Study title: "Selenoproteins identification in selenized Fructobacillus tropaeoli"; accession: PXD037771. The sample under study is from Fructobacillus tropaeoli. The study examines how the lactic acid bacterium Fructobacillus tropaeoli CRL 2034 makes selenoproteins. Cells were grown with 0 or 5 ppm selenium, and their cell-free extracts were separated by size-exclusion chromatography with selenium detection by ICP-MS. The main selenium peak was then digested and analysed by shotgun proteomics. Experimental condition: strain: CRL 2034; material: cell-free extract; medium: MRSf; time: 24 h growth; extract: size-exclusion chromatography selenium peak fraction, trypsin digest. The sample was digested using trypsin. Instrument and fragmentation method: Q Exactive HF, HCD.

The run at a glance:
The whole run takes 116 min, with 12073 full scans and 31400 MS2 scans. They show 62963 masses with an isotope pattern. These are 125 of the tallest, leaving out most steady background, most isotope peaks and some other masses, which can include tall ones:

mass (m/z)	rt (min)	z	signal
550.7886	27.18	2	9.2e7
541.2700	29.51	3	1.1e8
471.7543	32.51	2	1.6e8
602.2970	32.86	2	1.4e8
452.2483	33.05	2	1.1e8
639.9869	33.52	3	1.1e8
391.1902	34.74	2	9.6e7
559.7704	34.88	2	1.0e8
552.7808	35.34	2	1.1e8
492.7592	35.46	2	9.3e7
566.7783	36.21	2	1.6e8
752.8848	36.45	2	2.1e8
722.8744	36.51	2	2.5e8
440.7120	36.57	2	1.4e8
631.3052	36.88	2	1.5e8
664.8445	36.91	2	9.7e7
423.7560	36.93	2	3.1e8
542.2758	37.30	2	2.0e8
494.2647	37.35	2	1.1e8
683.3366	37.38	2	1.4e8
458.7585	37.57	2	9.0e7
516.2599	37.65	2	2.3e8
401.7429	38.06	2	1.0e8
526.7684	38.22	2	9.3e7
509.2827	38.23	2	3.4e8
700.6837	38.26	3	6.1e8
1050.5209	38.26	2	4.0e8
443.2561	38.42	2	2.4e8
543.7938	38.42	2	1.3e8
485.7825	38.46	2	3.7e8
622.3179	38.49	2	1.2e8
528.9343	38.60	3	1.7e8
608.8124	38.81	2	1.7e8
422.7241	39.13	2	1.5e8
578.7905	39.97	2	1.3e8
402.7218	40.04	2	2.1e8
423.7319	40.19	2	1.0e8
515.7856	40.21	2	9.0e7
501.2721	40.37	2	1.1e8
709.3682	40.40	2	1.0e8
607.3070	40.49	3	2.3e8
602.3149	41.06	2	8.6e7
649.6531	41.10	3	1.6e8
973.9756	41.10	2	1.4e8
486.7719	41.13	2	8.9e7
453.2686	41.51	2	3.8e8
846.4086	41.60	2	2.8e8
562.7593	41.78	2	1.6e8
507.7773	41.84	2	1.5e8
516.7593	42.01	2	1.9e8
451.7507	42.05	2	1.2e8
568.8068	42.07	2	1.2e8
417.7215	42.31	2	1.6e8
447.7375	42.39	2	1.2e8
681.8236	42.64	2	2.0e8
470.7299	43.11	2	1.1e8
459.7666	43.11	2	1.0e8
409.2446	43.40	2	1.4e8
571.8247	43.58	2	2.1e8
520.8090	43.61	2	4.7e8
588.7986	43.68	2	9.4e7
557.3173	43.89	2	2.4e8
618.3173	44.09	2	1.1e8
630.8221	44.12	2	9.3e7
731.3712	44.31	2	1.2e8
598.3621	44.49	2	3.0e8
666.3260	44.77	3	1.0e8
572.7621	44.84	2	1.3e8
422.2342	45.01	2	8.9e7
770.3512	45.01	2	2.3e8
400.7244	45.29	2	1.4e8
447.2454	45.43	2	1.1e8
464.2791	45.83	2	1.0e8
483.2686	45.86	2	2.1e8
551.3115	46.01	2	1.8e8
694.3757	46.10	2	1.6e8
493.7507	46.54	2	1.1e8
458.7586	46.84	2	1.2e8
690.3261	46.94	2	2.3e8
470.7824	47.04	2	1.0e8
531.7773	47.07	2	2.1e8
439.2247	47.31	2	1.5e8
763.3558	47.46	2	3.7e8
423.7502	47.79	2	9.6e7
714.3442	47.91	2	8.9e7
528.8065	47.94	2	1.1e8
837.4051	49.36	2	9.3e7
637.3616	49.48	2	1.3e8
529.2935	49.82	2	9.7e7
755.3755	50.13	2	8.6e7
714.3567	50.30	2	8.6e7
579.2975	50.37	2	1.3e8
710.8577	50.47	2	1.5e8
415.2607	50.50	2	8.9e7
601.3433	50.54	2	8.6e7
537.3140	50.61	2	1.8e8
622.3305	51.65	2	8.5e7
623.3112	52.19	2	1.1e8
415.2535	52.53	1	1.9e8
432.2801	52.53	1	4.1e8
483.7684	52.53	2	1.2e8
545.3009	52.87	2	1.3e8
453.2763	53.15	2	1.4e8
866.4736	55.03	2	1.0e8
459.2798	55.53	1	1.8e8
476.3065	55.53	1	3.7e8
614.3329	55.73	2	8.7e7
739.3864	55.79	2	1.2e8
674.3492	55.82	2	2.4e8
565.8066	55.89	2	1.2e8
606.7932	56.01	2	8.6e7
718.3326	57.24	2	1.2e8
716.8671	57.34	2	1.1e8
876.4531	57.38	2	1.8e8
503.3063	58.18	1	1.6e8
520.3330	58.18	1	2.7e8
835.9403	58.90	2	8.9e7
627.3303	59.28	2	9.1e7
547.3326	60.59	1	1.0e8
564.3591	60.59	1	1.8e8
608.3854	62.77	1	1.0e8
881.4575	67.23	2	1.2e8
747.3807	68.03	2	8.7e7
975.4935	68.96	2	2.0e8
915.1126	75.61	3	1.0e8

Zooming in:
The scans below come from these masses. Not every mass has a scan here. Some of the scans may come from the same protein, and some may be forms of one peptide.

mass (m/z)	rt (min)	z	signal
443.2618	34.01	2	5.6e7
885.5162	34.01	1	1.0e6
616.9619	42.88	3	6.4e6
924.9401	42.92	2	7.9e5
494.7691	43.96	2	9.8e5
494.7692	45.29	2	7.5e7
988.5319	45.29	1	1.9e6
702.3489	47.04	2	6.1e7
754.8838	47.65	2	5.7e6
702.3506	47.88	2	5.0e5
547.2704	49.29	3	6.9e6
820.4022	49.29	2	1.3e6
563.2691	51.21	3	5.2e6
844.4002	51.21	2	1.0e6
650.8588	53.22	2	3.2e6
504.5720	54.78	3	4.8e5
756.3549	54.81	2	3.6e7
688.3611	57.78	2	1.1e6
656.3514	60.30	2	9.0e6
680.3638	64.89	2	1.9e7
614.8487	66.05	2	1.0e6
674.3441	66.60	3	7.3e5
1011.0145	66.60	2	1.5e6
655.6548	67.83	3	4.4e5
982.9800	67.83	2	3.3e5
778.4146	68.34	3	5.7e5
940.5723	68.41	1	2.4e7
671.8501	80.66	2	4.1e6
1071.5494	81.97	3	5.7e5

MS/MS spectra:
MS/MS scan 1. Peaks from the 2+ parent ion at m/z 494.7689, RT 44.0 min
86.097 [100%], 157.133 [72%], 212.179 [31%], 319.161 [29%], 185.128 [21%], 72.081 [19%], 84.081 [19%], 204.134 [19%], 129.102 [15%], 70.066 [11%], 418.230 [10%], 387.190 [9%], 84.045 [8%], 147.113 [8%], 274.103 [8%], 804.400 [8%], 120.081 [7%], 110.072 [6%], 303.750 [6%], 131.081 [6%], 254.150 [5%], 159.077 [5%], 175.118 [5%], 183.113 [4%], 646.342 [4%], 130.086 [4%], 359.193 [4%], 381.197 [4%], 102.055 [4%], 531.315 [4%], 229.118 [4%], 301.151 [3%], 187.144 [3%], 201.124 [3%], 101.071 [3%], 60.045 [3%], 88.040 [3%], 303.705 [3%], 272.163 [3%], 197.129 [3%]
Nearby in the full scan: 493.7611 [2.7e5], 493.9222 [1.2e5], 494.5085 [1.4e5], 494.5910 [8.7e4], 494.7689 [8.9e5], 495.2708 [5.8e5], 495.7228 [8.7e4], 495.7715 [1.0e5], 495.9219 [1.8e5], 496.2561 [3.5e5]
Candidate peptides:
* ALSADLVDGK	0.99
Protein: ATP-binding subunit ClpA (ClpA) (FTRO_0080070, A0A3F3H4L1)
Identified fragments: 147.113 y1 | 204.134 y2 | 319.161 y3 | 418.230 y4 | 531.315 y5 | 646.342 y6 | 359.193 y7++ | 804.400 y8 | 185.128 b2 | 272.163 b3 | 129.102 y1-H2O | 130.086 y1-NH3 | 301.151 y3-H2O | 254.150 b3-H2O | 157.133 a2 | 131.081 internal SA-CO | 159.077 internal SA | 183.113 internal LS-H2O | 201.124 internal LS | 229.118 internal DL | 274.103 internal SAD | 387.190 internal LSAD | 60.045 S immonium | 72.081 V immonium | 84.081 K-NH3 immonium | 86.097 L/I immonium | 88.040 D immonium

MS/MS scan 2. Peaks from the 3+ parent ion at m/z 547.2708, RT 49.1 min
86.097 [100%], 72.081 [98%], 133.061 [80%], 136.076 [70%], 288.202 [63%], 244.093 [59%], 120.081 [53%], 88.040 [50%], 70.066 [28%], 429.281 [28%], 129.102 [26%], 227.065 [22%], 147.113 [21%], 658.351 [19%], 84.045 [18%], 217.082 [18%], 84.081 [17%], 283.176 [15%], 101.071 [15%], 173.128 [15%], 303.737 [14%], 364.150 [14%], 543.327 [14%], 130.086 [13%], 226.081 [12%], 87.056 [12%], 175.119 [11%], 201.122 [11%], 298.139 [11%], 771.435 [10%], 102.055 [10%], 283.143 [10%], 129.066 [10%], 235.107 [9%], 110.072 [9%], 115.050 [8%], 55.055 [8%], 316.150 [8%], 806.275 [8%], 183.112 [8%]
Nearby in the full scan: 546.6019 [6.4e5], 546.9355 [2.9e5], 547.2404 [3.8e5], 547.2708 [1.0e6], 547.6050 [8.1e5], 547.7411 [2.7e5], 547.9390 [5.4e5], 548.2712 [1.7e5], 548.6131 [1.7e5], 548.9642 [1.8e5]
Candidate peptides:
* DQVTDFYLDNPGKK	0.90
Protein: ATP-binding subunit ClpA (ClpA) (FTRO_0080070, A0A3F3H4L1)
Identified fragments: 147.113 y1 | 429.281 y4 | 543.327 y5 | 658.351 y6 | 771.435 y7 | 244.093 b2 | 129.102 y1-H2O | 130.086 y1-NH3 | 226.081 b2-H2O | 227.065 b2-NH3 | 88.040 a1 | 173.128 internal VT-CO | 183.112 internal VT-H2O | 201.122 internal VT | 217.082 internal TD | 283.176 internal PGK | 298.139 internal VTD-H2O | 316.150 internal VTD | 364.150 internal TDF | 70.066 P immonium | 72.081 V immonium | 84.045 Q-NH3 immonium | 84.081 K-NH3 immonium | 86.097 L/I immonium | 87.056 N immonium | 101.071 Q immonium | 120.081 F immonium | 136.076 Y immonium

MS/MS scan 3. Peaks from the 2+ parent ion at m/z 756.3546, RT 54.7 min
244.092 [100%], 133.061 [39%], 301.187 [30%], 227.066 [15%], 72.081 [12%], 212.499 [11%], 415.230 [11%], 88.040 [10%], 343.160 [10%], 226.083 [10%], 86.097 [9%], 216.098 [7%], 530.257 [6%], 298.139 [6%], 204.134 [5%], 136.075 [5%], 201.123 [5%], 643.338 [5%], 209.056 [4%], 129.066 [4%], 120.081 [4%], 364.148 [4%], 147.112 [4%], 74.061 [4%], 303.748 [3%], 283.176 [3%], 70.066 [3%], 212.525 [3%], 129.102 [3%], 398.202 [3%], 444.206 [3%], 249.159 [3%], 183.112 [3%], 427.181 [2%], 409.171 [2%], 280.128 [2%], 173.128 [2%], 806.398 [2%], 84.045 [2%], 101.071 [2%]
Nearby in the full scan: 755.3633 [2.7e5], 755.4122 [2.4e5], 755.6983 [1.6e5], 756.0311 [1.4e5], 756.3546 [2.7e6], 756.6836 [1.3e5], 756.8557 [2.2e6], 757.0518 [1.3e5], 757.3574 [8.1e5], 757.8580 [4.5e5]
Compared with scan 2, the neutral mass is about 128.10 Da lighter. Recurring here: that scan's b2 and y1. Shifted by that mass: scan 2's y4 to 301.187 (y3 here), y5 to 415.230 (y4 here), y6 to 530.257 (y5 here), y7 to 643.338 (y6 here).
Candidate peptides:
* DQVTDFYLDNPGK	0.99
Protein: ATP-binding subunit ClpA (ClpA) (FTRO_0080070, A0A3F3H4L1)
Identified fragments: 147.112 y1 | 204.134 y2 | 301.187 y3 | 415.230 y4 | 530.257 y5 | 643.338 y6 | 806.398 y7 | 244.092 b2 | 343.160 b3 | 444.206 b4 | 129.102 y1-H2O | 283.176 y3-H2O | 398.202 y4-NH3 | 226.083 b2-H2O | 227.066 b2-NH3 | 427.181 b4-NH3 | 88.040 a1 | 216.098 a2 | 173.128 internal VT-CO | 183.112 internal VT-H2O | 201.123 internal VT | 364.148 internal TDF | 70.066 P immonium | 72.081 V immonium | 74.061 T immonium | 84.045 Q-NH3 immonium | 86.097 L/I immonium | 101.071 Q immonium | 120.081 F immonium | 136.075 Y immonium

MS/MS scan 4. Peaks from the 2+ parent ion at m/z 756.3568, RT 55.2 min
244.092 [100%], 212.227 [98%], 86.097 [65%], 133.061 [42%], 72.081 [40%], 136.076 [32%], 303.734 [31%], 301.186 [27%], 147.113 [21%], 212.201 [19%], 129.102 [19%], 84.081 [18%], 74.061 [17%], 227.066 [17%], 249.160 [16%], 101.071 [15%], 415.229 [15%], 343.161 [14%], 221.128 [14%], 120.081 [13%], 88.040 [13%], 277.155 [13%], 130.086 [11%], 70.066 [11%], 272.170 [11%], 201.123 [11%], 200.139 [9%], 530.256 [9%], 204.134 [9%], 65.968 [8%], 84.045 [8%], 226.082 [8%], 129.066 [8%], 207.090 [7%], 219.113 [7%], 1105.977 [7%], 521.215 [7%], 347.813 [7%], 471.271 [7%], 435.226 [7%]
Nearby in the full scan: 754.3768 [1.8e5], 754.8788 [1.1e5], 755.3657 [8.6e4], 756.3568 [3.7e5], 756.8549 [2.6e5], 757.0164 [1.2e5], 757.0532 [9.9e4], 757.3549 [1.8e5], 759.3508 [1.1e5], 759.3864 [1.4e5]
The same precursor as scan 3. Shared peaks include scan 3's b2, b3, y1, y2, y3, y4 and y5.
Candidate peptides:
* DQVTDFYLDNPGK	0.99
Protein: ATP-binding subunit ClpA (ClpA) (FTRO_0080070, A0A3F3H4L1)
Identified fragments: 147.113 y1 | 204.134 y2 | 301.186 y3 | 415.229 y4 | 530.256 y5 | 244.092 b2 | 343.161 b3 | 129.102 y1-H2O | 130.086 y1-NH3 | 226.082 b2-H2O | 227.066 b2-NH3 | 88.040 a1 | 201.123 internal VT | 249.160 internal YL-CO | 277.155 internal YL | 70.066 P immonium | 72.081 V immonium | 74.061 T immonium | 84.045 Q-NH3 immonium | 84.081 K-NH3 immonium | 86.097 L/I immonium | 101.071 Q immonium | 120.081 F immonium | 136.076 Y immonium

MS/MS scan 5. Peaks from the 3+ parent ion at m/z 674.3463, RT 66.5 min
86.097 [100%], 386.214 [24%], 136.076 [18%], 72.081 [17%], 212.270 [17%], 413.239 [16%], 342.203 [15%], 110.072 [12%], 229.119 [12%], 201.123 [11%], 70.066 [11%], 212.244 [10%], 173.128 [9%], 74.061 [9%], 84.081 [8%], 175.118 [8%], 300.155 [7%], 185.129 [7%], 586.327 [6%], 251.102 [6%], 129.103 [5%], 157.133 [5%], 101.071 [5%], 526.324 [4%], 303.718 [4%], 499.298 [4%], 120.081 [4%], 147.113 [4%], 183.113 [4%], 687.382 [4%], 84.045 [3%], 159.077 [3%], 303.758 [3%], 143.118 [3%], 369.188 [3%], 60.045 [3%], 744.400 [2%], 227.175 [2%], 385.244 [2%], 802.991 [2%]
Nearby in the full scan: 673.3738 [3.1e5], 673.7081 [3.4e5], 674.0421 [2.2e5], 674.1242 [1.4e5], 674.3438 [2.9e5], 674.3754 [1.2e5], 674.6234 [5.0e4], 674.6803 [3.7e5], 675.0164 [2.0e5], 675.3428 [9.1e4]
Candidate peptides:
* LDLAILDYGSDTGTSLPNR	0.99
Protein: SAM-dependent methyltransferase (FTRO_0021910, A0A3F3H9A2)
Identified fragments: 175.118 y1 | 386.214 y3 | 499.298 y4 | 586.327 y5 | 687.382 y6 | 744.400 y7 | 229.119 b2 | 342.203 b3 | 413.239 b4 | 526.324 b5 | 369.188 y3-NH3 | 201.123 a2 | 385.244 a4 | 157.133 internal LA-CO | 159.077 internal TG | 185.129 internal LA | 227.175 internal IL | 300.155 internal DLA | 60.045 S immonium | 70.066 P immonium | 74.061 T immonium | 86.097 L/I immonium | 136.076 Y immonium

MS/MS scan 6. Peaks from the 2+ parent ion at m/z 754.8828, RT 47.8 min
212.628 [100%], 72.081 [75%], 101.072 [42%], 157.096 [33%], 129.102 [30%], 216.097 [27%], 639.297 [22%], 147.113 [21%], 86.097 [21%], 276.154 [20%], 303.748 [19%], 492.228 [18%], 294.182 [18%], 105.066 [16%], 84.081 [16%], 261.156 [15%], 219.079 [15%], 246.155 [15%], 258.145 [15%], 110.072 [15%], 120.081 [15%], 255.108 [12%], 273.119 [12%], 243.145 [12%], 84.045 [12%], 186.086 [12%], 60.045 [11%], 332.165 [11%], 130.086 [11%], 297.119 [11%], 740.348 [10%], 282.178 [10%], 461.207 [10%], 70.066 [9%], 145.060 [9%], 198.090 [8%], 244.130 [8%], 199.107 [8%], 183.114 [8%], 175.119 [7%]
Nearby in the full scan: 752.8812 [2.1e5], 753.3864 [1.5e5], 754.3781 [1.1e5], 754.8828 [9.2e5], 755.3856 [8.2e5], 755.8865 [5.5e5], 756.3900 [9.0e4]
Candidate peptides:
* VGSQGQVLTFSEEK	0.99
Protein: SAM-dependent methyltransferase (FTRO_0021910, A0A3F3H9A2)
Identified fragments: 147.113 y1 | 276.154 y2 | 492.228 y4 | 639.297 y5 | 740.348 y6 | 157.096 b2 | 244.130 b3 | 130.086 y1-NH3 | 258.145 y2-H2O | 129.102 a2 | 255.108 internal GSQ-H2O | 273.119 internal GSQ | 60.045 S immonium | 72.081 V immonium | 84.045 E-H2O immonium | 84.081 K-NH3 immonium | 86.097 L/I immonium | 101.072 Q immonium | 120.081 F immonium

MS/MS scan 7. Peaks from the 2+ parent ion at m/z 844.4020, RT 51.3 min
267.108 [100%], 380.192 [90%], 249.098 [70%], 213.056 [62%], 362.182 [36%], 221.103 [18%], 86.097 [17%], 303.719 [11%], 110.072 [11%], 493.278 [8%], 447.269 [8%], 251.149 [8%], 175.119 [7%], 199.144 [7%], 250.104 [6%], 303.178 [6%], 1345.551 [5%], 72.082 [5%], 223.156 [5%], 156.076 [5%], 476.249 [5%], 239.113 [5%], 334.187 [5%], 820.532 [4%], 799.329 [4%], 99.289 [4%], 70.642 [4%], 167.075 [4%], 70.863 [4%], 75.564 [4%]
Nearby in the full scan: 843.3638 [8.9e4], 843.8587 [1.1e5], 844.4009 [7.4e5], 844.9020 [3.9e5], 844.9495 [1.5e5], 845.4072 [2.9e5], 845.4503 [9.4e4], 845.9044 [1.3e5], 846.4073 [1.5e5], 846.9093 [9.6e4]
Candidate peptides:
* EHLIEDGYDEALGAR	0.80
Protein: ATP-binding subunit ClpA (ClpA) (FTRO_0080070, A0A3F3H4L1), if the peptide is right
Identified fragments: 175.119 y1 | 303.178 y3 | 267.108 b2 | 380.192 b3 | 493.278 b4 | 249.098 b2-H2O | 362.182 b3-H2O | 239.113 a2 | 223.156 internal HL-CO | 251.149 internal HL | 86.097 L/I immonium | 110.072 H immonium

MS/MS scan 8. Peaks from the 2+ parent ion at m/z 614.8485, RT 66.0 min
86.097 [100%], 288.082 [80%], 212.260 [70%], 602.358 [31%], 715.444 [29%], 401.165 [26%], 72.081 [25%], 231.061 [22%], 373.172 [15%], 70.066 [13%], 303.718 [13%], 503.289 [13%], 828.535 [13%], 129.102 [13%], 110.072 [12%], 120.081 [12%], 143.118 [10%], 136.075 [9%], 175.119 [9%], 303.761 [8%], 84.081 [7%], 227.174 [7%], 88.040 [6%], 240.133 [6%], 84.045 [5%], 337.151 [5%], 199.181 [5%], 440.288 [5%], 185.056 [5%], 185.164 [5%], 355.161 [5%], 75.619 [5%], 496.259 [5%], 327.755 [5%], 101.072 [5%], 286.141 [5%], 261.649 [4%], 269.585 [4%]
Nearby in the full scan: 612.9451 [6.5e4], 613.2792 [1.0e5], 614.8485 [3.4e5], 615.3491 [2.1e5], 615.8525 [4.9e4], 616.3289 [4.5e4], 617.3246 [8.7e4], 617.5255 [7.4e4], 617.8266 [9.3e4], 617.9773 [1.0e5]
Candidate peptides:
* DDGLLIVNLTR	0.99
Protein: SAM-dependent methyltransferase (FTRO_0021910, A0A3F3H9A2)
Identified fragments: 175.119 y1 | 503.289 y4 | 602.358 y5 | 715.444 y6 | 828.535 y7 | 231.061 b2 | 288.082 b3 | 401.165 b4 | 88.040 a1 | 373.172 a4 | 199.181 internal LL-CO | 227.174 internal LL | 286.141 internal DGL | 440.288 internal LIVN | 72.081 V immonium | 86.097 L/I immonium

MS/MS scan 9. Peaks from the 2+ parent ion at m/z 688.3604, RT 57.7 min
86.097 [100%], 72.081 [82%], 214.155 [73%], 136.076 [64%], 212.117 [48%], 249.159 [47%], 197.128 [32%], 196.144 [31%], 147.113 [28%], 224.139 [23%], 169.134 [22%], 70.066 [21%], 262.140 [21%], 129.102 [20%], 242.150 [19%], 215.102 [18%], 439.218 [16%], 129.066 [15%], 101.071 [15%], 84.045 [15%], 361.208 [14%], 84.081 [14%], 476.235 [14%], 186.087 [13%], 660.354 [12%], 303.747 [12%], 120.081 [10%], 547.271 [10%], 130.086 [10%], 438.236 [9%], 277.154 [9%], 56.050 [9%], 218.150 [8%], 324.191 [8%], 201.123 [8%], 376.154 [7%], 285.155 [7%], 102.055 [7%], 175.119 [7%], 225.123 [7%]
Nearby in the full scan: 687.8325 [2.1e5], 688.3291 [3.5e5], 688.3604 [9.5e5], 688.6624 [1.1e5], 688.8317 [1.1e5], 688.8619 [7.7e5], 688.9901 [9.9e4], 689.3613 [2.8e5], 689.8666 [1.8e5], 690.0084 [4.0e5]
Candidate peptides:
* QIVDLM(ox)LADVDK	0.99
Protein: ATP-binding subunit ClpA (ClpA) (FTRO_0080070, A0A3F3H4L1)
Identified fragments: 147.113 y1 | 262.140 y2 | 361.208 y3 | 476.235 y4 | 547.271 y5 | 660.354 y6 | 242.150 b2 | 129.102 y1-H2O | 130.086 y1-NH3 | 224.139 b2-H2O | 225.123 b2-NH3 | 324.191 b3-NH3 | 438.236 b4-H2O | 439.218 b4-NH3 | 101.071 a1 | 214.155 a2 | 215.102 internal VD | 376.154 internal DLM(ox) | 72.081 V immonium | 84.045 Q-NH3 immonium | 84.081 K-NH3 immonium | 86.097 L/I immonium

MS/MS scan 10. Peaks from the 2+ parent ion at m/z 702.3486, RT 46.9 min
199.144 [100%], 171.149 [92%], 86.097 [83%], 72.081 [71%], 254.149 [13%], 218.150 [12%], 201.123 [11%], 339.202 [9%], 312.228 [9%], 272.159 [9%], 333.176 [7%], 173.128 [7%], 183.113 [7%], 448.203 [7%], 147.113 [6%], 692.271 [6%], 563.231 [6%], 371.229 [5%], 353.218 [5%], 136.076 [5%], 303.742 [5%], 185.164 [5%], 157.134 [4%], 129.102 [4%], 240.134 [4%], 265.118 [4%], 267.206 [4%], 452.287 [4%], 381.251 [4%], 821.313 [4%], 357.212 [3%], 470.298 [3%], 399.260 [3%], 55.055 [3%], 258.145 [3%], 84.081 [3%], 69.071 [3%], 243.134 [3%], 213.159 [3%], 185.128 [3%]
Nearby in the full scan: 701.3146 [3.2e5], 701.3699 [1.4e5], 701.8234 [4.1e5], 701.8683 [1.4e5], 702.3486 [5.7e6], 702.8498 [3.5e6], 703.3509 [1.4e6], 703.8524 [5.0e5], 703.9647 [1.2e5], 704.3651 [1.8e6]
Candidate peptides:
* VVISAIEEDDDAK	0.99
Protein: ATP-binding subunit ClpA (ClpA) (FTRO_0080070, A0A3F3H4L1)
Identified fragments: 147.113 y1 | 218.150 y2 | 333.176 y3 | 448.203 y4 | 563.231 y5 | 692.271 y6 | 821.313 y7 | 199.144 b2 | 312.228 b3 | 399.260 b4 | 470.298 b5 | 129.102 y1-H2O | 201.123 y2-NH3 | 381.251 b4-H2O | 452.287 b5-H2O | 171.149 a2 | 157.134 internal AI-CO | 185.128 internal AI | 185.164 internal VI-CO | 213.159 internal VI | 243.134 internal IE | 254.149 internal ISA-H2O | 272.159 internal ISA | 371.229 internal VISA | 72.081 V immonium | 84.081 K-NH3 immonium | 86.097 L/I immonium

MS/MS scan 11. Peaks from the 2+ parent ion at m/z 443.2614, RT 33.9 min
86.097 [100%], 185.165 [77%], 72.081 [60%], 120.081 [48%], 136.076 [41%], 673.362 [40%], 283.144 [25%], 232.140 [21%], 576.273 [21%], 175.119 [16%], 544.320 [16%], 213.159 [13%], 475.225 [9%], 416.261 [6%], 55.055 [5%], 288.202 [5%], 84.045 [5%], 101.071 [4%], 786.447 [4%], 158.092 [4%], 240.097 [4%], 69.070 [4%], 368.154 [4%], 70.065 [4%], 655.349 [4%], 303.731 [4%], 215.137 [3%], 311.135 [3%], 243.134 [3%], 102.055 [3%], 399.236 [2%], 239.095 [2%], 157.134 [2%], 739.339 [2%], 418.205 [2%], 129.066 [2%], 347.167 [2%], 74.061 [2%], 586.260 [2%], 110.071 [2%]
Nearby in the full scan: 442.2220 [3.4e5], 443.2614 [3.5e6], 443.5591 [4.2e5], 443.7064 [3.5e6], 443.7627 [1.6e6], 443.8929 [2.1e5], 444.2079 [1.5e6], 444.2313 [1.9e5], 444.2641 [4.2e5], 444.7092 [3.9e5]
Candidate peptides:
* VIEQQIR	0.99
Protein: ATP-binding subunit ClpA (ClpA) (FTRO_0080070, A0A3F3H4L1)
Identified fragments: 175.119 y1 | 288.202 y2 | 416.261 y3 | 544.320 y4 | 673.362 y5 | 786.447 y6 | 213.159 b2 | 158.092 y1-NH3 | 399.236 y3-NH3 | 655.349 y5-H2O | 185.165 a2 | 215.137 internal IE-CO | 243.134 internal IE | 72.081 V immonium | 84.045 E-H2O immonium | 86.097 L/I immonium | 101.071 Q immonium | 102.055 E immonium

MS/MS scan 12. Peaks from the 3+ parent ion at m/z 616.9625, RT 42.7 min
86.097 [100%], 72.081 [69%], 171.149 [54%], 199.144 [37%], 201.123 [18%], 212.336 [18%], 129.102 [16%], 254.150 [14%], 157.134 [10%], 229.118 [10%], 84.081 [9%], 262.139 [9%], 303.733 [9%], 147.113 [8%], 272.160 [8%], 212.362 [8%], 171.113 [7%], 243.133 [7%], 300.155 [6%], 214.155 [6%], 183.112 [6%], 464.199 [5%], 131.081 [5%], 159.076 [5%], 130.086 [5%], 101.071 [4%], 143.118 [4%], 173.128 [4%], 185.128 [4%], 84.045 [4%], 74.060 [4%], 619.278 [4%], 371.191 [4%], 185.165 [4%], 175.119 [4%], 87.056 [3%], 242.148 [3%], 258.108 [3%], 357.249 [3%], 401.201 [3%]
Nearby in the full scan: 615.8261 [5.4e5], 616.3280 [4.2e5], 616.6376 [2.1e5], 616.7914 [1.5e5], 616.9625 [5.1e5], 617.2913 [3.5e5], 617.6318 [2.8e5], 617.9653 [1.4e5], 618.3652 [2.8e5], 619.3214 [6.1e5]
Candidate peptides:
* VVISAIEEDDDAKSDDK	0.90
Protein: ATP-binding subunit ClpA (ClpA) (FTRO_0080070, A0A3F3H4L1)
Identified fragments: 147.113 y1 | 74.060 y1++ | 262.139 y2 | 464.199 y4 | 199.144 b2 | 129.102 y1-H2O | 130.086 y1-NH3 | 171.149 a2 | 131.081 internal SA-CO | 157.134 internal AI-CO | 159.076 internal SA | 173.128 internal IS-CO | 183.112 internal IS-H2O | 185.128 internal AI | 201.123 internal IS | 243.133 internal IE | 254.150 internal ISA-H2O | 272.160 internal ISA | 401.201 internal SAIE | 72.081 V immonium | 84.045 E-H2O immonium | 84.081 K-NH3 immonium | 86.097 L/I immonium

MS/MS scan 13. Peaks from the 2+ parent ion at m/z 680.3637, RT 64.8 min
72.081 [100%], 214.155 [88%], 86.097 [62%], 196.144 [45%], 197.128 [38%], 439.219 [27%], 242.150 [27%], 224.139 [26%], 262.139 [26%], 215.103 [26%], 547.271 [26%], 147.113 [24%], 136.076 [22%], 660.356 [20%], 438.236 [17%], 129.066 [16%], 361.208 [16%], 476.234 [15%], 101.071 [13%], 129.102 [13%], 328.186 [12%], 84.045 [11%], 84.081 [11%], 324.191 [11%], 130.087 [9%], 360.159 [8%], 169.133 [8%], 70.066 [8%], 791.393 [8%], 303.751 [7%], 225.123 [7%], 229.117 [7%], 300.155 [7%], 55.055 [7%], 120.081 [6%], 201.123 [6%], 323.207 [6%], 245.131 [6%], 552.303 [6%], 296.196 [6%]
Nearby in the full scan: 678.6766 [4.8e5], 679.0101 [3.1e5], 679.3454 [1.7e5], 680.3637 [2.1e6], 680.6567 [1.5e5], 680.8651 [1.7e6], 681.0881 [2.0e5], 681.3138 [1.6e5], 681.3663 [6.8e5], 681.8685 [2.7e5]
Against scan 9, this peptide measures about 15.99 Da lighter. Recurring here: that scan's b2, y1, y2, y3, y4, y5 and y6.
Candidate peptides:
* QIVDLMLADVDK	0.99
Protein: ATP-binding subunit ClpA (ClpA) (FTRO_0080070, A0A3F3H4L1)
Identified fragments: 147.113 y1 | 262.139 y2 | 361.208 y3 | 476.234 y4 | 547.271 y5 | 660.356 y6 | 791.393 y7 | 242.150 b2 | 129.102 y1-H2O | 130.087 y1-NH3 | 224.139 b2-H2O | 225.123 b2-NH3 | 323.207 b3-H2O | 324.191 b3-NH3 | 438.236 b4-H2O | 439.219 b4-NH3 | 552.303 b5-NH3 | 101.071 a1 | 214.155 a2 | 201.123 internal DL-CO | 215.103 internal VD | 229.117 internal DL | 245.131 internal LM | 300.155 internal LAD | 328.186 internal IVD | 360.159 internal DLM | 72.081 V immonium | 84.045 Q-NH3 immonium | 84.081 K-NH3 immonium | 86.097 L/I immonium

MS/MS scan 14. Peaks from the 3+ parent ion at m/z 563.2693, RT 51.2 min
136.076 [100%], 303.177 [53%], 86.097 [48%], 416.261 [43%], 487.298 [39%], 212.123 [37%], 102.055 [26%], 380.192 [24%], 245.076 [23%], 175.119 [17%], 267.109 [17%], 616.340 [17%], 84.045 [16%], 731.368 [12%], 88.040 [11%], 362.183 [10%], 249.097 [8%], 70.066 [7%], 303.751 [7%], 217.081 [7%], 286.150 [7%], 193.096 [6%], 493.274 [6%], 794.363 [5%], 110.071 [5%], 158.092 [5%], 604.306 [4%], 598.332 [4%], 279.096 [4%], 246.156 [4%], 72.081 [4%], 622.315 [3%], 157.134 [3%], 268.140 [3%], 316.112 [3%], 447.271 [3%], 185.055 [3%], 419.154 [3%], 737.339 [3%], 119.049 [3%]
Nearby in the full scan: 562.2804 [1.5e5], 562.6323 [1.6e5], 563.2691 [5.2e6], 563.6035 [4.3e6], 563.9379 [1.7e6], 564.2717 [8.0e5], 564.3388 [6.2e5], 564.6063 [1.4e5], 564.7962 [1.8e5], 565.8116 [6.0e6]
Candidate peptides:
* EHLIEDGYDEALGAR	0.99
Protein: ATP-binding subunit ClpA (ClpA) (FTRO_0080070, A0A3F3H4L1)
Identified fragments: 175.119 y1 | 246.156 y2 | 303.177 y3 | 416.261 y4 | 487.298 y5 | 616.340 y6 | 731.368 y7 | 267.109 b2 | 380.192 b3 | 493.274 b4 | 622.315 b5 | 737.339 b6 | 794.363 b7 | 158.092 y1-NH3 | 286.150 y3-NH3 | 598.332 y6-H2O | 249.097 b2-H2O | 362.183 b3-H2O | 604.306 b5-H2O | 102.055 a1 | 217.081 internal ED-CO | 245.076 internal ED | 279.096 internal YD | 316.112 internal DEA | 84.045 E-H2O immonium | 86.097 L/I immonium | 88.040 D immonium | 110.071 H immonium | 136.076 Y immonium

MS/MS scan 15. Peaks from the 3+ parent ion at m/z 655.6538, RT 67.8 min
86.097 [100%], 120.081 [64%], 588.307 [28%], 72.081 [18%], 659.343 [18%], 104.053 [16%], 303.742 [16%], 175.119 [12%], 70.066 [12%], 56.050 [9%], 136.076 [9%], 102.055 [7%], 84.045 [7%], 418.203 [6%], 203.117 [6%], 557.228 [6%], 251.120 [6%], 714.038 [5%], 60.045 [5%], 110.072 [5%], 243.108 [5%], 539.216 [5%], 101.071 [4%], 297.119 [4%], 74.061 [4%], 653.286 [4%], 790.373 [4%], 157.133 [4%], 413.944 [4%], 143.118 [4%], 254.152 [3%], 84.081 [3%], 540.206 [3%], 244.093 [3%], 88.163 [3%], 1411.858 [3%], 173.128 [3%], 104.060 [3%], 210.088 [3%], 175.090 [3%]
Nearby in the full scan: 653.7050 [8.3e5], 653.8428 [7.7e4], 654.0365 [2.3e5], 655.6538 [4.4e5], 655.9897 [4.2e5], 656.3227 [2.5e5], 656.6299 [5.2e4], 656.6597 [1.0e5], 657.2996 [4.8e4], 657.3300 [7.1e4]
Candidate peptides:
* ENANQIASSLFMAGLQDR	0.90
Protein: SAM-dependent methyltransferase (FTRO_0021910, A0A3F3H9A2)
Identified fragments: 175.119 y1 | 418.203 y3 | 588.307 y5 | 659.343 y6 | 244.093 b2 | 557.228 b5 | 297.119 b3-H2O | 539.216 b5-H2O | 540.206 b5-NH3 | 653.286 b6-NH3 | 102.055 a1 | 243.108 internal NQ | 60.045 S immonium | 84.045 E-H2O immonium | 86.097 L/I immonium | 101.071 Q immonium | 104.053 M immonium | 120.081 F immonium

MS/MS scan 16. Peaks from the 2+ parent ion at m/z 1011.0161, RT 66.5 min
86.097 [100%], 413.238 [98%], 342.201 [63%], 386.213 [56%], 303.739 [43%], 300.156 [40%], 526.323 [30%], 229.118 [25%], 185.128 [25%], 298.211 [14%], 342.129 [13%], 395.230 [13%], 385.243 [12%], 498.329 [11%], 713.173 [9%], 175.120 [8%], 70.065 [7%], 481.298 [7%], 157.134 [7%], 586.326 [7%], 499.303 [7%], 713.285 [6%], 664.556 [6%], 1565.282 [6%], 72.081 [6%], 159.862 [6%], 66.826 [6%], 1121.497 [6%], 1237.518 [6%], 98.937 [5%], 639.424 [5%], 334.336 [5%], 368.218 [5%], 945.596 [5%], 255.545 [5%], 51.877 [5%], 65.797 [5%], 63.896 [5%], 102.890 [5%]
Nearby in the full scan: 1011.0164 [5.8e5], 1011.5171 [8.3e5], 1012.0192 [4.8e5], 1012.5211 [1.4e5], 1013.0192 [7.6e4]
Same neutral mass as scan 5, in a different charge state and at about the same time. Shared peaks include scan 5's b2, b3, b4, b5, y1, y3, y4 and y5.
Candidate peptides:
* LDLAILDYGSDTGTSLPNR	0.90
Protein: SAM-dependent methyltransferase (FTRO_0021910, A0A3F3H9A2)
Identified fragments: 175.120 y1 | 386.213 y3 | 499.303 y4 | 586.326 y5 | 229.118 b2 | 342.201 b3 | 413.238 b4 | 526.323 b5 | 395.230 b4-H2O | 385.243 a4 | 498.329 a5 | 157.134 internal LA-CO | 185.128 internal LA | 298.211 internal LAI | 300.156 internal DLA | 70.065 P immonium | 86.097 L/I immonium

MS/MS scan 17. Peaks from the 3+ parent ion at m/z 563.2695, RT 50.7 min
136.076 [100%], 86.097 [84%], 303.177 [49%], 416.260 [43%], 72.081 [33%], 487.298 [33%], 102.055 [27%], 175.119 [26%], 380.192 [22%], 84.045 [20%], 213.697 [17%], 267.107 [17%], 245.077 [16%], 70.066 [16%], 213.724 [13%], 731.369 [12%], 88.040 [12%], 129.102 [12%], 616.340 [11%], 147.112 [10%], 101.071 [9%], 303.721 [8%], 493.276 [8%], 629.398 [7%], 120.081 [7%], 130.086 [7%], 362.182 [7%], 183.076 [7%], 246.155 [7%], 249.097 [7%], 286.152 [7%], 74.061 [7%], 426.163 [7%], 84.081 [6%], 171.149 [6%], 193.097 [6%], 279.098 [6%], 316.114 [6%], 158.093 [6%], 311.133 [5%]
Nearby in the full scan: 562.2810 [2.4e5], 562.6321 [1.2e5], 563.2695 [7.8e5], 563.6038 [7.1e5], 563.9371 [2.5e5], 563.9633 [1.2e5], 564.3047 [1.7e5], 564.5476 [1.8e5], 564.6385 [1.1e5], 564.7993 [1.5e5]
The same precursor as scan 14 and at about the same time. Recurring here: that scan's b4, y1, y2, y3, y4, y5, y6 and y7.
Candidate peptides:
* EHLIEDGYDEALGAR	0.99
Protein: ATP-binding subunit ClpA (ClpA) (FTRO_0080070, A0A3F3H4L1)
Identified fragments: 175.119 y1 | 246.155 y2 | 303.177 y3 | 416.260 y4 | 487.298 y5 | 616.340 y6 | 731.369 y7 | 267.107 b2 | 380.192 b3 | 493.276 b4 | 158.093 y1-NH3 | 286.152 y3-NH3 | 249.097 b2-H2O | 362.182 b3-H2O | 102.055 a1 | 245.077 internal ED | 279.098 internal YD | 316.114 internal DEA | 84.045 E-H2O immonium | 86.097 L/I immonium | 88.040 D immonium | 136.076 Y immonium

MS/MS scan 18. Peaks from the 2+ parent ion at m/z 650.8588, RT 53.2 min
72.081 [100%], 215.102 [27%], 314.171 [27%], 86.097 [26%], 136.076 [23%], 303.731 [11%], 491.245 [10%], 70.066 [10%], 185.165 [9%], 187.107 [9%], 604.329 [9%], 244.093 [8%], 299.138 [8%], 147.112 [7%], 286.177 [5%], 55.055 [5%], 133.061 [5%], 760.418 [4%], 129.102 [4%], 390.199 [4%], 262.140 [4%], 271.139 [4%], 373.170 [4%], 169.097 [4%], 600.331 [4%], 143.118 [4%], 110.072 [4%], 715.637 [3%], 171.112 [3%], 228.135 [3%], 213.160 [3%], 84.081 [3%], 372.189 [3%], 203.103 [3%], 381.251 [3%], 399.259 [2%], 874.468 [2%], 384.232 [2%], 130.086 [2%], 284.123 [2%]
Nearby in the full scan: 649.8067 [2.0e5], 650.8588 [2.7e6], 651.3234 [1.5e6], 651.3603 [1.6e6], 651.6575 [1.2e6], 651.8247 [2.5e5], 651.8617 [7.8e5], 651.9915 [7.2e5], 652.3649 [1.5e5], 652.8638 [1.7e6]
Candidate peptides:
* VDVINGVLTQDK	0.99
Protein: SAM-dependent methyltransferase (FTRO_0021910, A0A3F3H9A2)
Identified fragments: 147.112 y1 | 262.140 y2 | 390.199 y3 | 491.245 y4 | 604.329 y5 | 760.418 y7 | 874.468 y8 | 215.102 b2 | 314.171 b3 | 129.102 y1-H2O | 130.086 y1-NH3 | 372.189 y3-H2O | 373.170 y3-NH3 | 187.107 a2 | 286.177 a3 | 185.165 internal VI-CO | 213.160 internal VI | 228.135 internal IN | 244.093 internal QD | 271.139 internal NGV | 72.081 V immonium | 84.081 K-NH3 immonium | 86.097 L/I immonium

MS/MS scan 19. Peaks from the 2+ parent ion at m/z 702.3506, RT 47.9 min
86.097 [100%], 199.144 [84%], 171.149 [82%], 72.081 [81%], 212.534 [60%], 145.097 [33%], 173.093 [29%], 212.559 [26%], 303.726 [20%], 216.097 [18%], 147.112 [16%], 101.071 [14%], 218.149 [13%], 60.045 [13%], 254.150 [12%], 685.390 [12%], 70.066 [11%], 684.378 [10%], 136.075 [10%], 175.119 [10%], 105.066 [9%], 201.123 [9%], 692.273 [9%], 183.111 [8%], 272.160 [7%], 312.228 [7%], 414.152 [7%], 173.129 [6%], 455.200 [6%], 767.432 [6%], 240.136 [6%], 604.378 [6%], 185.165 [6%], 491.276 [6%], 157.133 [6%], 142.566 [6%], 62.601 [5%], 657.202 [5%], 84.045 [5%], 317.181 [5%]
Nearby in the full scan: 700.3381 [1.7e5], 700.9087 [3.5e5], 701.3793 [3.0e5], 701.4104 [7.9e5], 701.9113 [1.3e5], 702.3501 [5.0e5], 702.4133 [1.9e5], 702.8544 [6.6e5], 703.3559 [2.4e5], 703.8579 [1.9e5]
The same precursor as scan 10. The peaks in common include scan 10's b2, b3, y1, y2 and y6.
Candidate peptides:
* VVISAIEEDDDAK	0.90
Protein: ATP-binding subunit ClpA (ClpA) (FTRO_0080070, A0A3F3H4L1)
Identified fragments: 147.112 y1 | 218.149 y2 | 692.273 y6 | 199.144 b2 | 312.228 b3 | 201.123 y2-NH3 | 171.149 a2 | 254.150 internal ISA-H2O | 272.160 internal ISA | 60.045 S immonium | 72.081 V immonium | 84.045 E-H2O immonium | 86.097 L/I immonium

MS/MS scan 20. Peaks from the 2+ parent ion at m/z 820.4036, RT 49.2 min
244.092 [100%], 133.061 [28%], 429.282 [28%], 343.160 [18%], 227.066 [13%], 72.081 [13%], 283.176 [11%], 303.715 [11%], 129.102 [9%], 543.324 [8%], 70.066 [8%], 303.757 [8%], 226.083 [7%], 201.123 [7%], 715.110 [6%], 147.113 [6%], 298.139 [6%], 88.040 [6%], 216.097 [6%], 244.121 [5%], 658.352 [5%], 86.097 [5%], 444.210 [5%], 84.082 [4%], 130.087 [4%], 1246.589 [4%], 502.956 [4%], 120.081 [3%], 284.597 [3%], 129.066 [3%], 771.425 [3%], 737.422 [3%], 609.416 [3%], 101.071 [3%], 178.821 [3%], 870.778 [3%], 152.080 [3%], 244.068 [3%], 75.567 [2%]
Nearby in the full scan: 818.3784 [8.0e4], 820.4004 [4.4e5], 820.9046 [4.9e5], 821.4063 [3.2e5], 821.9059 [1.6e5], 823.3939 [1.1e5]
The same neutral mass as scan 2, in a different charge state and at about the same time. Shared peaks include that scan's b2, y1, y4, y5 and y6.
Candidate peptides:
* DQVTDFYLDNPGKK	0.99
Protein: ATP-binding subunit ClpA (ClpA) (FTRO_0080070, A0A3F3H4L1)
Identified fragments: 147.113 y1 | 429.282 y4 | 543.324 y5 | 658.352 y6 | 244.092 b2 | 343.160 b3 | 444.210 b4 | 129.102 y1-H2O | 130.087 y1-NH3 | 226.083 b2-H2O | 227.066 b2-NH3 | 88.040 a1 | 216.097 a2 | 201.123 internal VT | 283.176 internal PGK | 70.066 P immonium | 72.081 V immonium | 84.082 K-NH3 immonium | 86.097 L/I immonium | 101.071 Q immonium | 120.081 F immonium

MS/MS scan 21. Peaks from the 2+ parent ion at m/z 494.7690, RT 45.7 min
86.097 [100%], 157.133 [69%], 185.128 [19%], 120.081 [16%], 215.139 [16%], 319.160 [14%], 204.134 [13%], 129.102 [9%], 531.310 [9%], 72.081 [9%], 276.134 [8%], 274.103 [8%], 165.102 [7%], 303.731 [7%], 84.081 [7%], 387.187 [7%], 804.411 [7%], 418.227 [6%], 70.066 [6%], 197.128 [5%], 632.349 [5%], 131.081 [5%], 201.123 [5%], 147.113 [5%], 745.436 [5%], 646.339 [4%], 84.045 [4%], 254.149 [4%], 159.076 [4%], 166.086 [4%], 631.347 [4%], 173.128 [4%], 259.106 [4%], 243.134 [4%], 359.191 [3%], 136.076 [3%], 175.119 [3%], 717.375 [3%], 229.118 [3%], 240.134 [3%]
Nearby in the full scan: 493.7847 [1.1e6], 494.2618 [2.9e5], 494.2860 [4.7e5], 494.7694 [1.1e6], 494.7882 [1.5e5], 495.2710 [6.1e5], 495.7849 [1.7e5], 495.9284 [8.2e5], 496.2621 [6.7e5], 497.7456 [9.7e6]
The same precursor as scan 1, but 2 min later. Shared peaks include scan 1's y1, y2, y3, y4, y5, y6, y7++ and y8.
Candidate peptides:
* ALSADLVDGK	0.99
Protein: ATP-binding subunit ClpA (ClpA) (FTRO_0080070, A0A3F3H4L1)
Identified fragments: 147.113 y1 | 204.134 y2 | 319.160 y3 | 418.227 y4 | 531.310 y5 | 646.339 y6 | 717.375 y7 | 359.191 y7++ | 804.411 y8 | 185.128 b2 | 129.102 y1-H2O | 254.149 b3-H2O | 157.133 a2 | 131.081 internal SA-CO | 159.076 internal SA | 173.128 internal LS-CO | 201.123 internal LS | 229.118 internal DL | 274.103 internal SAD | 387.187 internal LSAD | 72.081 V immonium | 84.081 K-NH3 immonium | 86.097 L/I immonium

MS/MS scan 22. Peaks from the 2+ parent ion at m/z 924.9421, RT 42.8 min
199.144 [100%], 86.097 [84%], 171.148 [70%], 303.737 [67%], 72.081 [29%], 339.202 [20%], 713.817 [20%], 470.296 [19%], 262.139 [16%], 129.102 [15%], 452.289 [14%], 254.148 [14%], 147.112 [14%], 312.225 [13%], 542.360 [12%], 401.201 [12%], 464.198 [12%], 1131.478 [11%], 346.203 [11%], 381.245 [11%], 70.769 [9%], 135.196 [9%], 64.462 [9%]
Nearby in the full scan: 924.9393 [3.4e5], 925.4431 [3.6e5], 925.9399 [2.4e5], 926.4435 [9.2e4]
Same neutral mass as scan 12, in a different charge state and at about the same time. The peaks in common include that scan's b2, y1, y2 and y4.
Candidate peptides:
* VVISAIEEDDDAKSDDK	0.90
Protein: ATP-binding subunit ClpA (ClpA) (FTRO_0080070, A0A3F3H4L1)
Identified fragments: 147.112 y1 | 262.139 y2 | 464.198 y4 | 199.144 b2 | 312.225 b3 | 470.296 b5 | 129.102 y1-H2O | 381.245 b4-H2O | 452.289 b5-H2O | 171.148 a2 | 401.201 internal SAIE | 72.081 V immonium | 86.097 L/I immonium

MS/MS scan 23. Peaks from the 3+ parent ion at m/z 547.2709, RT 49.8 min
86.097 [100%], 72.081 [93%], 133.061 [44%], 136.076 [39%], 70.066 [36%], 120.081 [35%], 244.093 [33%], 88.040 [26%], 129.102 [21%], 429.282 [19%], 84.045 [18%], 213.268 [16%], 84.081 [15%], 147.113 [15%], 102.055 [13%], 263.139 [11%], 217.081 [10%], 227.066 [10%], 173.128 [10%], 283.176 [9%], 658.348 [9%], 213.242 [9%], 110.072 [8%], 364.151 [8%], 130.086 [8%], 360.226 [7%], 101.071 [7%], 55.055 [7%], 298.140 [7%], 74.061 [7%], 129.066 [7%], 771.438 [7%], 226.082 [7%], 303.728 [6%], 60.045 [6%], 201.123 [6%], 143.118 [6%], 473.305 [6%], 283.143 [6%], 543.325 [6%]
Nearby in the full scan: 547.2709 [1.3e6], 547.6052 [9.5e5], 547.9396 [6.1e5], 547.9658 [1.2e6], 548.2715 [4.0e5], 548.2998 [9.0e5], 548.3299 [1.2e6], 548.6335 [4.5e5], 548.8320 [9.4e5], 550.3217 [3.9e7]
Same precursor as scan 2. Recurring here: scan 2's b2, y1, y4, y5, y6 and y7.
Candidate peptides:
* DQVTDFYLDNPGKK	0.90
Protein: ATP-binding subunit ClpA (ClpA) (FTRO_0080070, A0A3F3H4L1)
Identified fragments: 147.113 y1 | 74.061 y1++ | 429.282 y4 | 543.325 y5 | 658.348 y6 | 771.438 y7 | 244.093 b2 | 129.102 y1-H2O | 130.086 y1-NH3 | 226.082 b2-H2O | 227.066 b2-NH3 | 88.040 a1 | 173.128 internal VT-CO | 201.123 internal VT | 217.081 internal TD | 283.176 internal PGK | 364.151 internal TDF | 70.066 P immonium | 72.081 V immonium | 84.045 Q-NH3 immonium | 84.081 K-NH3 immonium | 86.097 L/I immonium | 101.071 Q immonium | 120.081 F immonium | 136.076 Y immonium

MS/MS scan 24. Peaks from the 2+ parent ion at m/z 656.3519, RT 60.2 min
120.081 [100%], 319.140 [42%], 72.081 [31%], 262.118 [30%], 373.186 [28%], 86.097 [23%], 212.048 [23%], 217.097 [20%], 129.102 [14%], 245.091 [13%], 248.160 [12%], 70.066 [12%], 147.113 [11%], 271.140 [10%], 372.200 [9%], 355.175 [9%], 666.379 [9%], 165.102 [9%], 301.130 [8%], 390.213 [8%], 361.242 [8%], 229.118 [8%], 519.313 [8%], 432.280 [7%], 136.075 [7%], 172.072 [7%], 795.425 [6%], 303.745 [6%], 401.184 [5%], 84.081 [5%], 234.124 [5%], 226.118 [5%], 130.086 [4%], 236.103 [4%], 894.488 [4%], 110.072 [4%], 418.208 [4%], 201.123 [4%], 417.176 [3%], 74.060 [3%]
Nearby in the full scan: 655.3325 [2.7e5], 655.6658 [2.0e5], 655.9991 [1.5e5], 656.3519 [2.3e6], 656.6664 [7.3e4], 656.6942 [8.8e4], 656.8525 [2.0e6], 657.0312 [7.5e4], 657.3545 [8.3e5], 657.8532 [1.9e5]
Candidate peptides:
* FNGVVEFSALTK	0.99
Protein: ATP-binding subunit ClpA (ClpA) (FTRO_0080070, A0A3F3H4L1)
Identified fragments: 147.113 y1 | 248.160 y2 | 361.242 y3 | 432.280 y4 | 519.313 y5 | 666.379 y6 | 795.425 y7 | 894.488 y8 | 262.118 b2 | 319.140 b3 | 418.208 b4 | 129.102 y1-H2O | 130.086 y1-NH3 | 245.091 b2-NH3 | 301.130 b3-H2O | 401.184 b4-NH3 | 234.124 a2 | 390.213 a4 | 172.072 internal NG | 201.123 internal VE-CO | 229.118 internal VE | 271.140 internal NGV | 72.081 V immonium | 74.060 T immonium | 84.081 K-NH3 immonium | 86.097 L/I immonium | 120.081 F immonium

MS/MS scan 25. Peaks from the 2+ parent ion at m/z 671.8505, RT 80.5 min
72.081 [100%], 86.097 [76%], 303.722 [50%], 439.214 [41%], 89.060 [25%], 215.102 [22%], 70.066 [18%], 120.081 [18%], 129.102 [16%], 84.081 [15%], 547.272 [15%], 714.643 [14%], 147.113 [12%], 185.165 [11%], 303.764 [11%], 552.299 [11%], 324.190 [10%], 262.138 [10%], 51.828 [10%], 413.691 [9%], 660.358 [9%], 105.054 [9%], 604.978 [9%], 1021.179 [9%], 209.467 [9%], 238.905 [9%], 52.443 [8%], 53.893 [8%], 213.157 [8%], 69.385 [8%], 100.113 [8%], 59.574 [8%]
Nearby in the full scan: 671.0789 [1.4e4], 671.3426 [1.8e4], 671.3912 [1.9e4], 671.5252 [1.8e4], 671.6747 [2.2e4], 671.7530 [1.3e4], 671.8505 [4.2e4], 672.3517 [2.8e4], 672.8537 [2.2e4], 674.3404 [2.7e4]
Relative to scan 13, the neutral mass is about 17.03 Da lighter. Shared peaks include scan 13's y1, y2, y5 and y6.
Candidate peptides:
* (pyro)-QIVDLMLADVDK	0.99
Protein: ATP-binding subunit ClpA (ClpA) (FTRO_0080070, A0A3F3H4L1)
Identified fragments: 147.113 y1 | 262.138 y2 | 547.272 y5 | 660.358 y6 | 324.190 b3 | 439.214 b4 | 552.299 b5 | 129.102 y1-H2O | 185.165 internal IV-CO | 213.157 internal IV | 215.102 internal VD | 72.081 V immonium | 84.081 K-NH3 immonium | 86.097 L/I immonium

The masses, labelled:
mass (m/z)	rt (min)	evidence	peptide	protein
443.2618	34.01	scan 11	VIEQQIR	ATP-binding subunit ClpA (ClpA) (A0A3F3H4L1)
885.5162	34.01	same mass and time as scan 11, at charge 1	VIEQQIR	ATP-binding subunit ClpA (ClpA) (A0A3F3H4L1)
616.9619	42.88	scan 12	VVISAIEEDDDAKSDDK	ATP-binding subunit ClpA (ClpA) (A0A3F3H4L1)
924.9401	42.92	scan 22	VVISAIEEDDDAKSDDK	ATP-binding subunit ClpA (ClpA) (A0A3F3H4L1)
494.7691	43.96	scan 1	ALSADLVDGK	ATP-binding subunit ClpA (ClpA) (A0A3F3H4L1)
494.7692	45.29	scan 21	ALSADLVDGK	ATP-binding subunit ClpA (ClpA) (A0A3F3H4L1)
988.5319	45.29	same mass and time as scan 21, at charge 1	ALSADLVDGK	ATP-binding subunit ClpA (ClpA) (A0A3F3H4L1)
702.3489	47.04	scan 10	VVISAIEEDDDAK	ATP-binding subunit ClpA (ClpA) (A0A3F3H4L1)
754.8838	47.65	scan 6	VGSQGQVLTFSEEK	SAM-dependent methyltransferase (A0A3F3H9A2)
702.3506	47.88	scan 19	VVISAIEEDDDAK	ATP-binding subunit ClpA (ClpA) (A0A3F3H4L1)
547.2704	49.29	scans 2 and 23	DQVTDFYLDNPGKK	ATP-binding subunit ClpA (ClpA) (A0A3F3H4L1)
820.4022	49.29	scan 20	DQVTDFYLDNPGKK	ATP-binding subunit ClpA (ClpA) (A0A3F3H4L1)
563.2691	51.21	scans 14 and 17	EHLIEDGYDEALGAR	ATP-binding subunit ClpA (ClpA) (A0A3F3H4L1)
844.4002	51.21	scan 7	EHLIEDGYDEALGAR (uncertain)	ATP-binding subunit ClpA (ClpA) (A0A3F3H4L1), if the peptide is right
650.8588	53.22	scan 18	VDVINGVLTQDK	SAM-dependent methyltransferase (A0A3F3H9A2)
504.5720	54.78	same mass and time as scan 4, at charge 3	DQVTDFYLDNPGK	ATP-binding subunit ClpA (ClpA) (A0A3F3H4L1)
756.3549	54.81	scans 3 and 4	DQVTDFYLDNPGK	ATP-binding subunit ClpA (ClpA) (A0A3F3H4L1)
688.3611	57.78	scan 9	QIVDLM(ox)LADVDK	ATP-binding subunit ClpA (ClpA) (A0A3F3H4L1)
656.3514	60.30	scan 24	FNGVVEFSALTK	ATP-binding subunit ClpA (ClpA) (A0A3F3H4L1)
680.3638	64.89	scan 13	QIVDLMLADVDK	ATP-binding subunit ClpA (ClpA) (A0A3F3H4L1)
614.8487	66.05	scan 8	DDGLLIVNLTR	SAM-dependent methyltransferase (A0A3F3H9A2)
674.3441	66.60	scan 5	LDLAILDYGSDTGTSLPNR	SAM-dependent methyltransferase (A0A3F3H9A2)
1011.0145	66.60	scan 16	LDLAILDYGSDTGTSLPNR	SAM-dependent methyltransferase (A0A3F3H9A2)
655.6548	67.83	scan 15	ENANQIASSLFMAGLQDR	SAM-dependent methyltransferase (A0A3F3H9A2)
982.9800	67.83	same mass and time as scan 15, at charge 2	ENANQIASSLFMAGLQDR	SAM-dependent methyltransferase (A0A3F3H9A2)
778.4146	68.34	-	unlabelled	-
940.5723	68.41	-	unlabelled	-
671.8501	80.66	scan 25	(pyro)-QIVDLMLADVDK	ATP-binding subunit ClpA (ClpA) (A0A3F3H4L1)
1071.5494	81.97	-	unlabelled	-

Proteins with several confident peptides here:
- Scans 1, 2, 3, 4, 9, 10, 11, 12, 13, 14, 17, 19, 20, 21, 22, 23, 24 and 25: 9 peptides of ATP-binding subunit ClpA (ClpA) (FTRO_0080070, A0A3F3H4L1). These scans cover residues 607-618, 623-634, 651-665 and 670-717 of its 720 residues. Scan 7 may belong here too.
- Scans 5, 6, 8, 15, 16 and 18: 5 peptides of SAM-dependent methyltransferase (FTRO_0021910, A0A3F3H9A2). These scans cover residues 41-84, 95-113 and 129-139 of its 174 residues.